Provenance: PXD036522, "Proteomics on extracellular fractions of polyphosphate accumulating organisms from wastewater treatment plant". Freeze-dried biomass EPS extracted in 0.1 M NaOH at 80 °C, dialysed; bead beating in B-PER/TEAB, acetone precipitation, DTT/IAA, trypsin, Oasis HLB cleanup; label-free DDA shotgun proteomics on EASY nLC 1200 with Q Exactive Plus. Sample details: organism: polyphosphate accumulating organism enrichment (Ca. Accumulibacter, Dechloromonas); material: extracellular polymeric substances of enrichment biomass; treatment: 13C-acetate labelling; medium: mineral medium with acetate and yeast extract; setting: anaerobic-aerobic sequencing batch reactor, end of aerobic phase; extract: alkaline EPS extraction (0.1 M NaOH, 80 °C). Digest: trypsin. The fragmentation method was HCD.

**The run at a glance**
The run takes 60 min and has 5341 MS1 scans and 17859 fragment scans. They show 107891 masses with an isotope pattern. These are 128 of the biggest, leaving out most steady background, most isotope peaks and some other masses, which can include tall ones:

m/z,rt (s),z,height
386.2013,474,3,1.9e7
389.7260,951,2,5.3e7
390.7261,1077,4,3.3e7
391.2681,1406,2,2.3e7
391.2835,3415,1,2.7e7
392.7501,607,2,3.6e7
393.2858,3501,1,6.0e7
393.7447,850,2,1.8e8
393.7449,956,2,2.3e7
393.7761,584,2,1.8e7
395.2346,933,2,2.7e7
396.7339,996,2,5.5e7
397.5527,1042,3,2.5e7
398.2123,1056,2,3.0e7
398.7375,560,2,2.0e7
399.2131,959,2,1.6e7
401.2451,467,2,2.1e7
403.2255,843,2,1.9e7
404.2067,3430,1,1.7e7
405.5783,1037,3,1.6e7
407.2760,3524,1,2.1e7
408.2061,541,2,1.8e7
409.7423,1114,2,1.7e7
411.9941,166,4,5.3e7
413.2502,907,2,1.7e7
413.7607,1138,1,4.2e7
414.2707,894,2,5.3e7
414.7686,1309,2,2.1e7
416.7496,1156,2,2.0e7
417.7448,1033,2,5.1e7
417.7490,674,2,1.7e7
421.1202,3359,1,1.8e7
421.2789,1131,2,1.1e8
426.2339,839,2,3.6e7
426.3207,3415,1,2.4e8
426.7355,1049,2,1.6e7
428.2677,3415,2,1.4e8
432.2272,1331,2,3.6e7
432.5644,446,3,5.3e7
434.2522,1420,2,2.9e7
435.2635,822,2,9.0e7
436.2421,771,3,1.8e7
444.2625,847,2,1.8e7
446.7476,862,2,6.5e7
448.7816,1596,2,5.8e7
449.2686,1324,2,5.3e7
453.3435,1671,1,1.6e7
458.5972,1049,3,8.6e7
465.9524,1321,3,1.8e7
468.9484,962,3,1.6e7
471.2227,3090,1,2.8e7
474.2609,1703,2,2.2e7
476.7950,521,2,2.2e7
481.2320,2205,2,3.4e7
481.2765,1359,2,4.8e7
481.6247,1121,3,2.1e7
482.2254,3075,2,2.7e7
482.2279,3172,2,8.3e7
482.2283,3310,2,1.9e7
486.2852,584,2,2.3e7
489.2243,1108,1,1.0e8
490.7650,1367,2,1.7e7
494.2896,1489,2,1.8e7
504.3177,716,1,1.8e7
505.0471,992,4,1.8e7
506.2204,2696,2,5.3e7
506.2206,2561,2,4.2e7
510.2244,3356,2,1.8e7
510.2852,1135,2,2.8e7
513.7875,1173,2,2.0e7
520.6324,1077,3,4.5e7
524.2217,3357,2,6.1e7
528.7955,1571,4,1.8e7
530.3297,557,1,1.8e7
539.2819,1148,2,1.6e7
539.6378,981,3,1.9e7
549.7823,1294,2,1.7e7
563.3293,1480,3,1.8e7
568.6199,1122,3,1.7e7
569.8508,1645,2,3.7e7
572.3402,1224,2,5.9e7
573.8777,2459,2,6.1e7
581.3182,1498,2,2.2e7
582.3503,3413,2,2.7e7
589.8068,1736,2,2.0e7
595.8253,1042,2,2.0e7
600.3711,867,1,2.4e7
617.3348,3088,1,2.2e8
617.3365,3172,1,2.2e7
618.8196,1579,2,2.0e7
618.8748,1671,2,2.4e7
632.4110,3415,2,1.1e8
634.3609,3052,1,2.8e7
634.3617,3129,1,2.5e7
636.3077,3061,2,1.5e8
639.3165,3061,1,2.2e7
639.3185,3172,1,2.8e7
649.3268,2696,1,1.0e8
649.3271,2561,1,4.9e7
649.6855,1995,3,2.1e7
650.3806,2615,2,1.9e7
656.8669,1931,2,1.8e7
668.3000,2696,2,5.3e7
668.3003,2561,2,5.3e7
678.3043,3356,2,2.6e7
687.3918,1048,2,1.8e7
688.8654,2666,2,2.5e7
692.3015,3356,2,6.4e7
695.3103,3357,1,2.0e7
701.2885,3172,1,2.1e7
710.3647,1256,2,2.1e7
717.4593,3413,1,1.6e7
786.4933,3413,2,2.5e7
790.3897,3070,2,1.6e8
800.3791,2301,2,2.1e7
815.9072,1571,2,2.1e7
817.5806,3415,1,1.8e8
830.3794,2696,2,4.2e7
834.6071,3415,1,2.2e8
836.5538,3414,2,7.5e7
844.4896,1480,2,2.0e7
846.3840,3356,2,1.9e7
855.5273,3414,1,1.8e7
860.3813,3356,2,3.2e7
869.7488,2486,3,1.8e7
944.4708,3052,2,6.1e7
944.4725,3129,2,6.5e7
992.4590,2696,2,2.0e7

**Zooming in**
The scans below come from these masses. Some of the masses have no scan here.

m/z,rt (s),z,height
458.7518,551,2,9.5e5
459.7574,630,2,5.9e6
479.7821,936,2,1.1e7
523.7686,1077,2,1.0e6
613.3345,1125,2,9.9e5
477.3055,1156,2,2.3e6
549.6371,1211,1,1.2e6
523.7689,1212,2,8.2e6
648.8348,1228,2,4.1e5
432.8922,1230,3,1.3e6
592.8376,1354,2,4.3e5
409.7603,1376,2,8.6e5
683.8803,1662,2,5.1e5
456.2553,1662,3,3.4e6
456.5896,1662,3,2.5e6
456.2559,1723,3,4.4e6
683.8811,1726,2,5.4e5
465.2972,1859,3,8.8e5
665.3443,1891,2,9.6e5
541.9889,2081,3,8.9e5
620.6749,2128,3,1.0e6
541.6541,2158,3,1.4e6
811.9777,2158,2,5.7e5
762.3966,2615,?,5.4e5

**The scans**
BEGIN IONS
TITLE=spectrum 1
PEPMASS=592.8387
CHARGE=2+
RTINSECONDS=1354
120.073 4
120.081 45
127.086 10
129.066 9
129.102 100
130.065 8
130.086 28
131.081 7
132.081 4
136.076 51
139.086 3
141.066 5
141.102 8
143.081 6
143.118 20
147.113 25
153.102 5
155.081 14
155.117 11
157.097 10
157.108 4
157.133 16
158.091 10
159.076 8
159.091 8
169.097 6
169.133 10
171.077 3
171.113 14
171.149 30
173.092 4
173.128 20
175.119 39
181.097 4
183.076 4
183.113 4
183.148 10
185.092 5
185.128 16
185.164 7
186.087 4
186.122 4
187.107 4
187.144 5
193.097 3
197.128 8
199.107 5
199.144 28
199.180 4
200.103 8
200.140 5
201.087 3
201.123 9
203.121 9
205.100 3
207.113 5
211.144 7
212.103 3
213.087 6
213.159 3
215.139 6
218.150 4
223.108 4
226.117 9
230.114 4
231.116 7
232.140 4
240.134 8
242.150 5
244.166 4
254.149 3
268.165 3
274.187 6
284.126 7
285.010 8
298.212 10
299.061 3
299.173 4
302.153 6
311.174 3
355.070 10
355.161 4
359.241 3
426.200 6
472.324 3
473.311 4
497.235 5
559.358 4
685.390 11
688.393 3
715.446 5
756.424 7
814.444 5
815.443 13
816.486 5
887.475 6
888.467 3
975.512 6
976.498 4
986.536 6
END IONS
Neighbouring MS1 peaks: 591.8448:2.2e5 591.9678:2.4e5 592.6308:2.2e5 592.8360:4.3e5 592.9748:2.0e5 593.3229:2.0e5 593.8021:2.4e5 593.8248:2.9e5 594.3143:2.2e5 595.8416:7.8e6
Peptide call: unidentified

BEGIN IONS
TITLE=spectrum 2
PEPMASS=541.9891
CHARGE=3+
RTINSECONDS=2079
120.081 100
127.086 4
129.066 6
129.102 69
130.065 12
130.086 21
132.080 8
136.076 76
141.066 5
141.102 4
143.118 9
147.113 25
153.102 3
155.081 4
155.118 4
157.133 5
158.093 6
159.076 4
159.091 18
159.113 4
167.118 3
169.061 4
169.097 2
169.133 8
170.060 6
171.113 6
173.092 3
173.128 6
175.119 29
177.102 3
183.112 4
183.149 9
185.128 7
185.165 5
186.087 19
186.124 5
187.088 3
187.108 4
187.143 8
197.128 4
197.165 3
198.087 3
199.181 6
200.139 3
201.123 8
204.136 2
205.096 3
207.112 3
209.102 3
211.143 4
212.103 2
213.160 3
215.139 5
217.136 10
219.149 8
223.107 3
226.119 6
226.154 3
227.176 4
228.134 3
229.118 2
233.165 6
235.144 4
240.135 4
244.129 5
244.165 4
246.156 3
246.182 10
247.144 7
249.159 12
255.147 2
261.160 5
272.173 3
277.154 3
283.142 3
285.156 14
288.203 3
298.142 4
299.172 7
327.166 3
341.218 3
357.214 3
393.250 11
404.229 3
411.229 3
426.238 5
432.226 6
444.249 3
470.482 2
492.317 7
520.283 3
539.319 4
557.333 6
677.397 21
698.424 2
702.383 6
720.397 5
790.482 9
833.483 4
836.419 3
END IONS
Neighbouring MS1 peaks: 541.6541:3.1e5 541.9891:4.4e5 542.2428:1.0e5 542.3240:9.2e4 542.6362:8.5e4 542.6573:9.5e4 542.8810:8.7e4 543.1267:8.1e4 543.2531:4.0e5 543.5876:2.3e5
Peptide call: YLKDVTLLGQVFVK selected as M+1, 0.99
Explained peaks: y1 at 147.11, y2 at 246.18, y3 at 393.25, y3^2+ at 197.13, y4 at 492.32, y6 at 677.40, y7 at 790.48, b2 at 277.15, b4 at 520.28, b6 at 720.40, b7 at 833.48, y1-18 at 129.10, y1-17 at 130.09, b6-18 at 702.38, a2 at 249.16, internal GQV at 285.16, internal LGQ at 299.17, internal LKD at 357.21, internal GQVF at 432.23, Imm-F at 120.08, Imm-Y at 136.08

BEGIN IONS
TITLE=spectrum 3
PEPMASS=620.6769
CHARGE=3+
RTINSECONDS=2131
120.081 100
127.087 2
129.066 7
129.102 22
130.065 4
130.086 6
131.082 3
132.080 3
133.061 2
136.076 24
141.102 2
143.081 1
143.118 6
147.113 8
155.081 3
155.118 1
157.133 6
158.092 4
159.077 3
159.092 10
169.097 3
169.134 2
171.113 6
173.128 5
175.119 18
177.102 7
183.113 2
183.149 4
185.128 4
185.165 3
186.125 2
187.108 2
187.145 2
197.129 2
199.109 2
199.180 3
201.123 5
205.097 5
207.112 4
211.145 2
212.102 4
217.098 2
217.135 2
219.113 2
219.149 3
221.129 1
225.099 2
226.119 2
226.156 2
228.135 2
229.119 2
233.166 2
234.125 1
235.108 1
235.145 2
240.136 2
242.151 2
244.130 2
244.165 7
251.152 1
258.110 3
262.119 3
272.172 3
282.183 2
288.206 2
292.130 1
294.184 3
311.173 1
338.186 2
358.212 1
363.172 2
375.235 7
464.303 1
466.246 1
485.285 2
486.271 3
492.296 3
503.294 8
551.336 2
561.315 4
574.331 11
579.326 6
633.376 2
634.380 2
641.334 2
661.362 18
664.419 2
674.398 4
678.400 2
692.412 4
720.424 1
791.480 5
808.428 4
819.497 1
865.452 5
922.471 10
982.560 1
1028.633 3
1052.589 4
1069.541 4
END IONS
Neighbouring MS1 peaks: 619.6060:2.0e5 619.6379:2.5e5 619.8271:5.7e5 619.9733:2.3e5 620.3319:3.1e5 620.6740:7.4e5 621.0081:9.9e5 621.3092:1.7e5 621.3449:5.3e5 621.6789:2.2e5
Peptide call: IGAIHSIVFGGFSAQSLR, 0.99
Explained peaks: y1 at 175.12, y2 at 288.21, y3 at 375.24, y4 at 503.29, y5 at 574.33, y6 at 661.36, y7 at 808.43, y8 at 865.45, y9 at 922.47, y10 at 1069.54, b2 at 171.11, b3 at 242.15, b5 at 492.30, b6 at 579.33, b7 at 692.41, b8 at 791.48, b11 at 1052.59, y1-17 at 158.09, y3-17 at 358.21, y4-18 at 485.29, y4-17 at 486.27, b6-18 at 561.32, b7-18 at 674.40, a2 at 143.12, a7 at 664.42, internal GA at 129.07, internal SA-28 at 131.08, internal AI-28 at 157.13, internal SA at 159.08, internal SI-28 at 173.13, internal FG-28 at 177.10, internal SI-18 at 183.11, internal AI at 185.13, internal SI at 201.12, internal FG at 205.10, internal FS-28 at 207.11, internal FS-18 at 217.10, internal HS at 225.10, internal FS at 235.11, internal IH at 251.15, internal FGG at 262.12, internal GFS at 292.13, Imm-F at 120.08

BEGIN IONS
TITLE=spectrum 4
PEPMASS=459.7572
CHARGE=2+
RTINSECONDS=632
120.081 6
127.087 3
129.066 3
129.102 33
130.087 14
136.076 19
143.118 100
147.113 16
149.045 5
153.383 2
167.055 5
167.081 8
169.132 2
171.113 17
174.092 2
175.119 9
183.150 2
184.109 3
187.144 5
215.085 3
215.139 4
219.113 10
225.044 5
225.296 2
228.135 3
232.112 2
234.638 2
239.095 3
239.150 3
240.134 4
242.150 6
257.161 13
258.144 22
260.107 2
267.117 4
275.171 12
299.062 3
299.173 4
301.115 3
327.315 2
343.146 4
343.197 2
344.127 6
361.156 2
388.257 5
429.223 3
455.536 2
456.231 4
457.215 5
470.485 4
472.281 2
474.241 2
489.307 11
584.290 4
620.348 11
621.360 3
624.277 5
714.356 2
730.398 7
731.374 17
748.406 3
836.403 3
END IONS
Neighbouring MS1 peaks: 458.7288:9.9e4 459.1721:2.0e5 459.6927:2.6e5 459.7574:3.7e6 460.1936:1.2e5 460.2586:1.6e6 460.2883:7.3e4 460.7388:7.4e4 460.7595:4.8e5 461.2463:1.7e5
Peptide call: AVQMTLQK, 0.99
Explained peaks: y1 at 147.11, y2 at 275.17, y3 at 388.26, y4 at 489.31, y5 at 620.35, y6 at 748.41, b2 at 171.11, b3 at 299.17, y1-18 at 129.10, y1-17 at 130.09, y2-18 at 257.16, y2-17 at 258.14, y4-17 at 472.28, y6-18 at 730.40, y6-17 at 731.37, a2 at 143.12, internal TL-28 at 187.14, internal TL at 215.14, internal VQ at 228.14, internal QM-28 at 232.11, internal LQ at 242.15, internal QM at 260.11, internal QMT-18 at 343.15, internal TLQ at 343.20, internal QMT at 361.16, internal QMTL at 474.24

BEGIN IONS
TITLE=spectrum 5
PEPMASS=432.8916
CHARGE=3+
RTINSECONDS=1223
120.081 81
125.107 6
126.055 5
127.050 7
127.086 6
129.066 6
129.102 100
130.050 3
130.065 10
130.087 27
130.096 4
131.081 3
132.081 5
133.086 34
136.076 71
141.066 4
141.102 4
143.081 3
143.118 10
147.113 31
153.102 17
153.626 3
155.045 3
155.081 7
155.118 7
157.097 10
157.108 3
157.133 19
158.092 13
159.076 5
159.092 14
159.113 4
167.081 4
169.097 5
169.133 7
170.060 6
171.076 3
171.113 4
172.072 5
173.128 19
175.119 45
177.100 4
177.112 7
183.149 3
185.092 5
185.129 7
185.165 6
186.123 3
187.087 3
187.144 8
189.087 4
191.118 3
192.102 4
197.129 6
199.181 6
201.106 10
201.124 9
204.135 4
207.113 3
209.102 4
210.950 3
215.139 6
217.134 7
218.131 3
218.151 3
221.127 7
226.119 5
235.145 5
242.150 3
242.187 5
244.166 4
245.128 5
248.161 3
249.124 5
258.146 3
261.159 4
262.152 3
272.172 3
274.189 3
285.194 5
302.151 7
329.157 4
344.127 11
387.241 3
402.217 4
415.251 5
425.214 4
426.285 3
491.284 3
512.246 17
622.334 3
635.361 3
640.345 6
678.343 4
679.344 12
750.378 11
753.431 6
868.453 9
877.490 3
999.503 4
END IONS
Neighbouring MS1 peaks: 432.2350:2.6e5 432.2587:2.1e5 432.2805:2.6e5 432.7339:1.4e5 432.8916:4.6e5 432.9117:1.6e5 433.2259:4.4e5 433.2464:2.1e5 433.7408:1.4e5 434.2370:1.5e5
Peptide call: LSPMDLKSYSR, 0.99
Explained peaks: y1 at 175.12, y2 at 262.15, y3 at 425.21, y4 at 512.25, y5 at 640.35, y6 at 753.43, y7 at 868.45, y8 at 999.50, b2 at 201.12, y1-18 at 157.11, y1-17 at 158.09, y2-17 at 245.13, y5-18 at 622.33, a2 at 173.13, internal PMD at 344.13, Imm-Y at 136.08

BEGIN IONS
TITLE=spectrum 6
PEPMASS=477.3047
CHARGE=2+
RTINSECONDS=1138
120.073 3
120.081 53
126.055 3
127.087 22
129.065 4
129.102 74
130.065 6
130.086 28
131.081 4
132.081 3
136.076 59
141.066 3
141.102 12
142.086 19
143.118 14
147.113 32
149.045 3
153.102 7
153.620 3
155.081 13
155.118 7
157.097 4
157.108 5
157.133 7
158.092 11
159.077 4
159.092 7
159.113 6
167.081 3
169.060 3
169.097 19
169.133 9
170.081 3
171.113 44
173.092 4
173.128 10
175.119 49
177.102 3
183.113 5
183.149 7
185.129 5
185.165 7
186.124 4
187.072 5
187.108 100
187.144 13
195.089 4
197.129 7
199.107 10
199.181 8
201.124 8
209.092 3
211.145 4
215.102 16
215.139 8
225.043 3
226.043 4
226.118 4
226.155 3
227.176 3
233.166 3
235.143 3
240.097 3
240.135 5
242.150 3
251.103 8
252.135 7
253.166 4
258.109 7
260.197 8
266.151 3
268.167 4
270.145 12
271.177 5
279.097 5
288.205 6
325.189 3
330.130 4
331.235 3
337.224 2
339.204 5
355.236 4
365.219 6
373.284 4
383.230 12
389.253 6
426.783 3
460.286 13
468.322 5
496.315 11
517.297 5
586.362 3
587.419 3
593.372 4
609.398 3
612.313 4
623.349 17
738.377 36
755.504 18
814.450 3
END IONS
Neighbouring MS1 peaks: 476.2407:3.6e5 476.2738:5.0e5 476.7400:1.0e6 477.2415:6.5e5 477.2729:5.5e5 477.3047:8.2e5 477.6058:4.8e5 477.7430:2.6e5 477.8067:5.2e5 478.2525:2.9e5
Peptide call: TPPATILIK, 0.90
Explained peaks: y1 at 147.11, y2 at 260.20, y3 at 373.28, y5 at 587.42, y7 at 755.50, y8^2+ at 426.78, b2 at 199.11, y1-18 at 129.10, y1-17 at 130.09, a2 at 171.11, a3 at 268.17

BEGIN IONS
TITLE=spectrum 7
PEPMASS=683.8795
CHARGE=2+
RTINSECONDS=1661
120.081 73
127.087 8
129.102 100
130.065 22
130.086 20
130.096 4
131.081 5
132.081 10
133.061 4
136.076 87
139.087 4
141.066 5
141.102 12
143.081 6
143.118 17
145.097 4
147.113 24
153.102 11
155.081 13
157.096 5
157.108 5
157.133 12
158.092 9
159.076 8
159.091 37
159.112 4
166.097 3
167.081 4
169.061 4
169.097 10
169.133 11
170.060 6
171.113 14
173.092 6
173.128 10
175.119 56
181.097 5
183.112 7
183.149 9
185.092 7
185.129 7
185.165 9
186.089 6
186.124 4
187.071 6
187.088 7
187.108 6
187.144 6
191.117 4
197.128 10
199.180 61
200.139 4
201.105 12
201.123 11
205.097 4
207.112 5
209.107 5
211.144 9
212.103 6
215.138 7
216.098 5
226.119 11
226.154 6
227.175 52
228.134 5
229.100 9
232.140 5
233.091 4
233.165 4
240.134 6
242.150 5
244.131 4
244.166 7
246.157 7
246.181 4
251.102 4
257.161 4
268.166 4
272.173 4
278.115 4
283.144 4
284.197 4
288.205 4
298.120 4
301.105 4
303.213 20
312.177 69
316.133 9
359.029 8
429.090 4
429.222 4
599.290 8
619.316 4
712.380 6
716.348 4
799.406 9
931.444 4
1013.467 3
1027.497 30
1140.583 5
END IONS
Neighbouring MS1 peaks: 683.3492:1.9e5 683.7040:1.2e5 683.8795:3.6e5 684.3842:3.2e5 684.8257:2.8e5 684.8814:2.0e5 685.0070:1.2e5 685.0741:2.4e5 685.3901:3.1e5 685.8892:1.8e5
Peptide call: LILPMSLTADHR, 0.85
Explained peaks: y1 at 175.12, y2 at 312.18, y5 at 599.29, y6 at 712.38, y7 at 799.41, y9 at 1027.50, y10 at 1140.58, b2 at 227.18, y1-18 at 157.11, y1-17 at 158.09, a2 at 199.18, internal PMS-18 at 298.12, internal PMS at 316.13

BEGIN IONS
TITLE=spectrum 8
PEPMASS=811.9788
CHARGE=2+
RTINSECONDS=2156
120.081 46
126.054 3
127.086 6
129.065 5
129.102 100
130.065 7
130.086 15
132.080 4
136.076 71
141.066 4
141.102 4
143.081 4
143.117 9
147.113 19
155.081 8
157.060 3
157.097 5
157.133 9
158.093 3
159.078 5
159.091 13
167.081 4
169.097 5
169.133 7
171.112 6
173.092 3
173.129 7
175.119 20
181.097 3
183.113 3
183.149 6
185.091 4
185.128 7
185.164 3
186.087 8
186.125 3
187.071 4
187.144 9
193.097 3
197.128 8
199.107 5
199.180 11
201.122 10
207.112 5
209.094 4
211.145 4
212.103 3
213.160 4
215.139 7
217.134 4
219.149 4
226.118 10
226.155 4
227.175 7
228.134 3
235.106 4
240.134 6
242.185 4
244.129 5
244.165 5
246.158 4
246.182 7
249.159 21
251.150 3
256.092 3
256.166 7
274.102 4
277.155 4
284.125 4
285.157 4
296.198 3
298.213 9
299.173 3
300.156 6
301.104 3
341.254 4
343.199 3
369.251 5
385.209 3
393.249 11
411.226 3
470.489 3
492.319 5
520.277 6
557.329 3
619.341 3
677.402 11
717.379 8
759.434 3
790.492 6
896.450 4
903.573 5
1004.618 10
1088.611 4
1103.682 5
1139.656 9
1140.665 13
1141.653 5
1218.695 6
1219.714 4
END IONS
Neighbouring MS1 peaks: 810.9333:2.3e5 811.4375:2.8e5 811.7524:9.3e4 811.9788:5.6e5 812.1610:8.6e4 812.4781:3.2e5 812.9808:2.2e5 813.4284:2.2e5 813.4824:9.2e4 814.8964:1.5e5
Peptide call: YLKDVTLLGQVFVK, 0.99
Explained peaks: y1 at 147.11, y2 at 246.18, y3 at 393.25, y4 at 492.32, y6 at 677.40, y7 at 790.49, y8 at 903.57, y9 at 1004.62, y10 at 1103.68, y11 at 1218.70, b2 at 277.16, b4 at 520.28, b5 at 619.34, y1-18 at 129.10, y1-17 at 130.09, b10-18^2+ at 557.33, a2 at 249.16, internal GQV at 285.16, internal LGQ at 299.17, internal KDV at 343.20, Imm-F at 120.08, Imm-Y at 136.08

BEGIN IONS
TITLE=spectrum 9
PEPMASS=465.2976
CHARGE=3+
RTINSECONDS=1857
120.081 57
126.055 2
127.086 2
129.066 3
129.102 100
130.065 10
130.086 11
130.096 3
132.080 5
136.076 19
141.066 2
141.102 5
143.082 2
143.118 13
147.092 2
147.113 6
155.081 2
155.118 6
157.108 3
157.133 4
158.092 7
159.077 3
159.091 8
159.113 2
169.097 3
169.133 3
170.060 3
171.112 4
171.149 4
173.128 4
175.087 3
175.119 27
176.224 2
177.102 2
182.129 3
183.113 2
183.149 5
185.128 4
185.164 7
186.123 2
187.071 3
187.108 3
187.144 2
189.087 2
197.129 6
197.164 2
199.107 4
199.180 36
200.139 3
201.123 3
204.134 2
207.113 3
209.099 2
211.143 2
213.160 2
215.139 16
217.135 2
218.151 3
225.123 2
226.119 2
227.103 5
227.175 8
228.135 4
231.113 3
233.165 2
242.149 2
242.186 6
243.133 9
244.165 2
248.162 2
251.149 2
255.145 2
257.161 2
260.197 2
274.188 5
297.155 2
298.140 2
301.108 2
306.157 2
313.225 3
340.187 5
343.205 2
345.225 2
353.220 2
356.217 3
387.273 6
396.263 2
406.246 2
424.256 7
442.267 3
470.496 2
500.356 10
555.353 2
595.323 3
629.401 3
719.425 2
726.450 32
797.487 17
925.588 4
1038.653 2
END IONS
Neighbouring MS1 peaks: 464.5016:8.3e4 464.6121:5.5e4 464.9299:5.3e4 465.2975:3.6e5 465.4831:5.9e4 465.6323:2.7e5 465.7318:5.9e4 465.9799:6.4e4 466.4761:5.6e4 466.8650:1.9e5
Peptide call: LLELKAPEIIVR, 0.99
Explained peaks: y1 at 175.12, y2 at 274.19, y3 at 387.27, y4 at 500.36, y5 at 629.40, y6 at 726.45, y7 at 797.49, y8 at 925.59, y9 at 1038.65, b2 at 227.18, b3 at 356.22, y1-18 at 157.11, y1-17 at 158.09, y2-17 at 257.16, a2 at 199.18, internal APE at 298.14, internal LKA at 313.23, internal PEI at 340.19, internal ELKA at 442.27

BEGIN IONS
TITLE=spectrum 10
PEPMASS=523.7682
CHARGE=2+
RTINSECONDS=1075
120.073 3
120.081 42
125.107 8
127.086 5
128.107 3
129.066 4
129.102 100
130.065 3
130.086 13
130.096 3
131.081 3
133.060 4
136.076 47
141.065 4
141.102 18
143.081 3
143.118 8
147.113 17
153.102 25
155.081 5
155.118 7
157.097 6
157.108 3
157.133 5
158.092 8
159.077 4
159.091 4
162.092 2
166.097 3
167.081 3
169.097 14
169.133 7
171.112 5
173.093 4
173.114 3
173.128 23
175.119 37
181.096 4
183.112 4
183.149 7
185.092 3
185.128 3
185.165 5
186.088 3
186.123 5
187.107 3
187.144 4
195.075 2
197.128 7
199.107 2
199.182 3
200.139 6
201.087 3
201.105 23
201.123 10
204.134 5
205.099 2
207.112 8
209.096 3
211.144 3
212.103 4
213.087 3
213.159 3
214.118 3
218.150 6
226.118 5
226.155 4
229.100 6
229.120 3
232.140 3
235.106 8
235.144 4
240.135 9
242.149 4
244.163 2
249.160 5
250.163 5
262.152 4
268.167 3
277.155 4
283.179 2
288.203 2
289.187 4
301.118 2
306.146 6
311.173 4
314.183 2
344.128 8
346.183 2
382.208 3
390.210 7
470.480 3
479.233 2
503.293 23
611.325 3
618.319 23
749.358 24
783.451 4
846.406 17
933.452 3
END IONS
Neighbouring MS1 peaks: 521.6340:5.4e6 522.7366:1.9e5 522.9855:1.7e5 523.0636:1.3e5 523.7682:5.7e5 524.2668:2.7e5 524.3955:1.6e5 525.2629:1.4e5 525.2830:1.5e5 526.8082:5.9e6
Peptide call: LSPMDLQSR, 0.99
Explained peaks: y1 at 175.12, y2 at 262.15, y3 at 390.21, y4 at 503.29, y5 at 618.32, y6 at 749.36, y7 at 846.41, y8 at 933.45, b2 at 201.12, y1-18 at 157.11, y1-17 at 158.09, b2-18 at 183.11, a2 at 173.13, internal PMD at 344.13

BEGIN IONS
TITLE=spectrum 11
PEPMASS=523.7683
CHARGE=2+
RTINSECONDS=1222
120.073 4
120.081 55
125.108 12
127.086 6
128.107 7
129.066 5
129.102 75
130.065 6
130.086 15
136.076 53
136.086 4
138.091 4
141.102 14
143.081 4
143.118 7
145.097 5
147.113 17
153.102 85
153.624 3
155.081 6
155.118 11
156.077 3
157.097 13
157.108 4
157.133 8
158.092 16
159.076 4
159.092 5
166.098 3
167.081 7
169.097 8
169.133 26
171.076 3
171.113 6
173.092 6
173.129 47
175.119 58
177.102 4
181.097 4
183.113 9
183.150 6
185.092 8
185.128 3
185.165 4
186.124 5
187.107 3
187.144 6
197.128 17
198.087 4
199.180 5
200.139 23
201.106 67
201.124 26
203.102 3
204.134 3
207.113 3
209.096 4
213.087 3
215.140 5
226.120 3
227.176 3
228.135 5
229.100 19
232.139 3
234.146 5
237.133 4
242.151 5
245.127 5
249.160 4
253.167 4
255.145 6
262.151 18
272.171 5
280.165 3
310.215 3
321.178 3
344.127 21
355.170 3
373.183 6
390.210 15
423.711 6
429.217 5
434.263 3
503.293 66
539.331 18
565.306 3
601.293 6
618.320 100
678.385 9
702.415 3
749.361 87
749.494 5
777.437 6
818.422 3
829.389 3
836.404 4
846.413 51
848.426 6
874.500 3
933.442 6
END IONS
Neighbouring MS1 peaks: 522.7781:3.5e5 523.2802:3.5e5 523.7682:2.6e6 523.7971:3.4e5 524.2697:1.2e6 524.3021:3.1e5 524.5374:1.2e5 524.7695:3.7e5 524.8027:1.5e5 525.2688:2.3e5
Same precursor as scan 10, but 2 min later. Recurring here: that scan's y1, y2, y3, y4, y5, y6, y7 and y8.
Peptide call: LSPMDLQSR, 0.99
Explained peaks: y1 at 175.12, y2 at 262.15, y3 at 390.21, y4 at 503.29, y5 at 618.32, y6 at 749.36, y7 at 846.41, y7^2+ at 423.71, y8 at 933.44, b2 at 201.12, b4 at 429.22, y1-18 at 157.11, y1-17 at 158.09, y2-17 at 245.13, y3-17 at 373.18, y5-17 at 601.29, y7-17 at 829.39, b2-18 at 183.11, b3-18 at 280.17, a2 at 173.13, internal PMD at 344.13

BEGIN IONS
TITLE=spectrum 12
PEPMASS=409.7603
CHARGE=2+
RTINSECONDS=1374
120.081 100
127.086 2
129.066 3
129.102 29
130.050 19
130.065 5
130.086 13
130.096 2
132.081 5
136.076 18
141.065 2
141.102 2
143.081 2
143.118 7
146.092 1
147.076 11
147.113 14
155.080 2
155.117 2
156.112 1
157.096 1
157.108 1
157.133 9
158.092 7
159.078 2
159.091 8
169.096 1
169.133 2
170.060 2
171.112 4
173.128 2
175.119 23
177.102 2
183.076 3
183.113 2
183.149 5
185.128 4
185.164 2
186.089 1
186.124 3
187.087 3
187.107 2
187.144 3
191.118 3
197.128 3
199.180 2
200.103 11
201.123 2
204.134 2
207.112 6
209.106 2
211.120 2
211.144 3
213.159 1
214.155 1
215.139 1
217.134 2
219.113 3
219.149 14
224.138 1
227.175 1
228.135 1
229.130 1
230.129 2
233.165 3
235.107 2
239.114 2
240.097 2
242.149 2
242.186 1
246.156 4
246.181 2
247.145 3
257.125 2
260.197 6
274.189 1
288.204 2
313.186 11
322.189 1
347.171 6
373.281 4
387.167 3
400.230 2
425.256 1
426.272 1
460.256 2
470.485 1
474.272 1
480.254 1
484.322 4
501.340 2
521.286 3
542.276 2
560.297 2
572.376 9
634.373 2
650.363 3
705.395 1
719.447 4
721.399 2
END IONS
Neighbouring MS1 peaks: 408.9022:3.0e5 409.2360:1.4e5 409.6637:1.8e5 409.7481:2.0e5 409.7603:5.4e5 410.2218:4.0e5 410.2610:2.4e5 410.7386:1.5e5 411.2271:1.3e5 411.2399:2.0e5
Peptide call: VFAQLLK, 0.99
Explained peaks: y1 at 147.11, y2 at 260.20, y3 at 373.28, y4 at 501.34, y5 at 572.38, y6 at 719.45, b2 at 247.15, y1-18 at 129.10, y1-17 at 130.09, y2-18 at 242.19, b2-18 at 229.13, a2 at 219.15, internal AQL at 313.19, internal FAQ at 347.17, internal AQLL at 426.27, internal FAQL at 460.26, Imm-F at 120.08

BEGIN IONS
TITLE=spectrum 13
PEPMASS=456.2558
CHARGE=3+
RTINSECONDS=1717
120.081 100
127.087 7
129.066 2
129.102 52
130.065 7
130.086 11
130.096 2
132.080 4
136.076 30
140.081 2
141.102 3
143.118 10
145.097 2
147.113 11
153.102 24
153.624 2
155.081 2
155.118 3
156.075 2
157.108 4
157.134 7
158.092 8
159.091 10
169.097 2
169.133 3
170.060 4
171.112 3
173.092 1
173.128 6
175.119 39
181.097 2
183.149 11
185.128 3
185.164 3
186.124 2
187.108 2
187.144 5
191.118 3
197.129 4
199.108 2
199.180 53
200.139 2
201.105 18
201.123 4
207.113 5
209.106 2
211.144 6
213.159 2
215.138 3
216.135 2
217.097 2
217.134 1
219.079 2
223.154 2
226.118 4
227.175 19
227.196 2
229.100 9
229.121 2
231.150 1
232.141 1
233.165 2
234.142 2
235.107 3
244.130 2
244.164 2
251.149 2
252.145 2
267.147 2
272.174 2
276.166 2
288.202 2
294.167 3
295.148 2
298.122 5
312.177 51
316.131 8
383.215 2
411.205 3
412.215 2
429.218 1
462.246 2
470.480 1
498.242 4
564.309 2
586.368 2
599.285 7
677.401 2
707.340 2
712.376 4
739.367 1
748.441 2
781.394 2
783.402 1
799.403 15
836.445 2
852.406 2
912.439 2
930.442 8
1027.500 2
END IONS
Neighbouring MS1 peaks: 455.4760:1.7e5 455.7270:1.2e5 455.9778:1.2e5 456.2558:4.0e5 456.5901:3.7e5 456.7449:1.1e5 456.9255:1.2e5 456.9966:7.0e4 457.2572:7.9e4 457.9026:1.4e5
The same neutral mass as scan 7, in a different charge state. The peaks in common include that scan's b2, y1, y2, y5, y6, y7 and y9.
Peptide call: LILPMSLTADHR, 0.99
Explained peaks: y1 at 175.12, y2 at 312.18, y4 at 498.24, y5 at 599.29, y6 at 712.38, y7 at 799.40, y8 at 930.44, y9 at 1027.50, b2 at 227.18, y1-18 at 157.11, y1-17 at 158.09, y2-18 at 294.17, y2-17 at 295.15, y7-18 at 781.39, y8-18 at 912.44, a2 at 199.18, internal PMS-18 at 298.12, internal PMS at 316.13, internal LPMS at 429.22

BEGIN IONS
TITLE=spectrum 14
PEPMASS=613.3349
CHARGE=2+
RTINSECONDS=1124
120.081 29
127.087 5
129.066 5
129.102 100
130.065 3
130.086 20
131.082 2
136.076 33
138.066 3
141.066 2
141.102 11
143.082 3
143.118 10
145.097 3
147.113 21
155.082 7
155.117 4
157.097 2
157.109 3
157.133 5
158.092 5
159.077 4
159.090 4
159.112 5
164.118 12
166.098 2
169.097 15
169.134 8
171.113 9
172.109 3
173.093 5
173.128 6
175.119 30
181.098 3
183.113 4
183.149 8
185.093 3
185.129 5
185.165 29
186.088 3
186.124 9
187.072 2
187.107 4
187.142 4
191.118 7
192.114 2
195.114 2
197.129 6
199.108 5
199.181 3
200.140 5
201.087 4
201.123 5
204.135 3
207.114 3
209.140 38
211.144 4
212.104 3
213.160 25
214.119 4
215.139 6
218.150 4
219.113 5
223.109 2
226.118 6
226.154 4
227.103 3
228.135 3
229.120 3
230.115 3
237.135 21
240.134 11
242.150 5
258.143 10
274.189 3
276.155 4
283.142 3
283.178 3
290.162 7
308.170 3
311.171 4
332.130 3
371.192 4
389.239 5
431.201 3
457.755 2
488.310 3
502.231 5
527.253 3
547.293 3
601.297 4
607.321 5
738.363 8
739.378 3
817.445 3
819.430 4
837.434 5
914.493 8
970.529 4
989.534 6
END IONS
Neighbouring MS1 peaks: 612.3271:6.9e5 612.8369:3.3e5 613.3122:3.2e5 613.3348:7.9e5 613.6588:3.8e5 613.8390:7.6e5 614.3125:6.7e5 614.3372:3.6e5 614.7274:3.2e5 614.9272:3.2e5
Peptide call: HVAVAEMVIEK, 0.99
Explained peaks: y1 at 147.11, y2 at 276.16, y3 at 389.24, y4 at 488.31, y7 at 819.43, y9 at 989.53, b2 at 237.14, b3 at 308.17, b6 at 607.32, b7 at 738.36, b8 at 837.43, y1-18 at 129.10, y1-17 at 130.09, y2-18 at 258.14, b3-18 at 290.16, a2 at 209.14, internal AVA at 242.15, internal AEM at 332.13, internal AVAE at 371.19

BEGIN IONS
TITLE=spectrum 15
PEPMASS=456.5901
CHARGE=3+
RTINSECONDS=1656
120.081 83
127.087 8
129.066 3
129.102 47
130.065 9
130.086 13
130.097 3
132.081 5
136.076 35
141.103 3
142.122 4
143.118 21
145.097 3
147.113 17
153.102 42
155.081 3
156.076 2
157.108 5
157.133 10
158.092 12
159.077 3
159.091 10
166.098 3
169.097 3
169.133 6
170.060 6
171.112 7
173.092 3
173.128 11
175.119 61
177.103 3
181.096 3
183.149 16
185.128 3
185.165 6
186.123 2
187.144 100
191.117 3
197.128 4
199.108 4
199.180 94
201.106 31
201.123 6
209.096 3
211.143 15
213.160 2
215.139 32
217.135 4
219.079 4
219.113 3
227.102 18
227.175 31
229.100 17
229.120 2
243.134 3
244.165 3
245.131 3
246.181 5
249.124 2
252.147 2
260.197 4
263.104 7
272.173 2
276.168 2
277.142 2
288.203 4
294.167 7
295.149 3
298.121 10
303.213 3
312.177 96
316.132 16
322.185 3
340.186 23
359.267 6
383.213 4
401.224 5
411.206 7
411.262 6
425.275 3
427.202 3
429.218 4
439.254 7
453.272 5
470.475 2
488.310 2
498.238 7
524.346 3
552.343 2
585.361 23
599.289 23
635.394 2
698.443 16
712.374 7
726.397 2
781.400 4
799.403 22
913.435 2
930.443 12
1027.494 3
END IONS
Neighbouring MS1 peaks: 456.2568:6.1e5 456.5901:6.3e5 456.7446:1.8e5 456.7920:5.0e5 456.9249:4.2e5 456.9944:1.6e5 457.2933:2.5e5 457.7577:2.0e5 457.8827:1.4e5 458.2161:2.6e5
Peptide call: LILPMSLTADHR selected as M+1, 0.99
Explained peaks: y1 at 175.12, y2 at 312.18, y3 at 427.20, y4 at 498.24, y5 at 599.29, y6 at 712.37, y7 at 799.40, y8 at 930.44, y9 at 1027.49, b2 at 227.18, y1-18 at 157.11, y1-17 at 158.09, y2-18 at 294.17, y2-17 at 295.15, y7-18 at 781.40, a2 at 199.18, internal PMS-18 at 298.12, internal PMS at 316.13, internal LPMS at 429.22

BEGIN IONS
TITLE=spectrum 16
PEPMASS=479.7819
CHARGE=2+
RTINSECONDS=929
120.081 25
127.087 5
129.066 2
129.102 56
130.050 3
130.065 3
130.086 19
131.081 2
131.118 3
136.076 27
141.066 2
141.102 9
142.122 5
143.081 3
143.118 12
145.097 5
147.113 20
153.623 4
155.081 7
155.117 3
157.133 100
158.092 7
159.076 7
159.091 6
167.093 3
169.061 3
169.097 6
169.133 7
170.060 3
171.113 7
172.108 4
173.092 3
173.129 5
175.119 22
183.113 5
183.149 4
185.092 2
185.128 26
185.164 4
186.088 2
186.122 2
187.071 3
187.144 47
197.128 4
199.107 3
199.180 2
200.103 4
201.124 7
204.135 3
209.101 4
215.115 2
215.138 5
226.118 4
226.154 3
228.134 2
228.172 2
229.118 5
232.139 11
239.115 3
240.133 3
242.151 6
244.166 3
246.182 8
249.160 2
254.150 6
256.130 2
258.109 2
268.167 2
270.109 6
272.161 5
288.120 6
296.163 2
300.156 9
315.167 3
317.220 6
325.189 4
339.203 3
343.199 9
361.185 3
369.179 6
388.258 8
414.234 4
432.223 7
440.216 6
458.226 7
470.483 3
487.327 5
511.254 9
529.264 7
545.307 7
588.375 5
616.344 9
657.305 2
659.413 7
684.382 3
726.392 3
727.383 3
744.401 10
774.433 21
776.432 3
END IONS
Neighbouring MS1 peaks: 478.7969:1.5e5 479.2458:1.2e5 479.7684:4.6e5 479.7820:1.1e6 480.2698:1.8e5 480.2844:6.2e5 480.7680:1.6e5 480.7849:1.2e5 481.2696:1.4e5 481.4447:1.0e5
Peptide call: ALDATVAAVK, 0.99
Explained peaks: y1 at 147.11, y2 at 246.18, y3 at 317.22, y4 at 388.26, y5 at 487.33, y5^2+ at 244.17, y6 at 588.38, y7 at 659.41, y8 at 774.43, b2 at 185.13, b3 at 300.16, y1-18 at 129.10, y1-17 at 130.09, y2-18 at 228.17, a2 at 157.13, a3 at 272.16, internal VAA at 242.15, internal DAT-18 at 270.11, internal DAT at 288.12, internal ATVA at 343.20

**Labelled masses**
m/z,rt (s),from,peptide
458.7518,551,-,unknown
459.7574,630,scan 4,AVQMTLQK
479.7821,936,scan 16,ALDATVAAVK
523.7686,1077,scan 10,LSPMDLQSR
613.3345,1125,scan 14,HVAVAEMVIEK
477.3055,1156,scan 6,TPPATILIK
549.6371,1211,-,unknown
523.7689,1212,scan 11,LSPMDLQSR
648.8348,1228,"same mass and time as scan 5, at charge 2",LSPMDLKSYSR
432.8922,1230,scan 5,LSPMDLKSYSR
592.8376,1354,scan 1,unknown
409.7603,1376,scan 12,VFAQLLK
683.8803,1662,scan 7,LILPMSLTADHR
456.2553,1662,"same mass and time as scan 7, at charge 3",LILPMSLTADHR
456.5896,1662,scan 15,LILPMSLTADHR selected as M+1
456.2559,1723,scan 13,LILPMSLTADHR
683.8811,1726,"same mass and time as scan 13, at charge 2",LILPMSLTADHR
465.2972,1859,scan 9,LLELKAPEIIVR
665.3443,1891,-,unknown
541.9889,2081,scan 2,YLKDVTLLGQVFVK selected as M+1
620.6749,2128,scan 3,IGAIHSIVFGGFSAQSLR
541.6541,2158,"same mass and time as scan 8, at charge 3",YLKDVTLLGQVFVK
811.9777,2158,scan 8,YLKDVTLLGQVFVK
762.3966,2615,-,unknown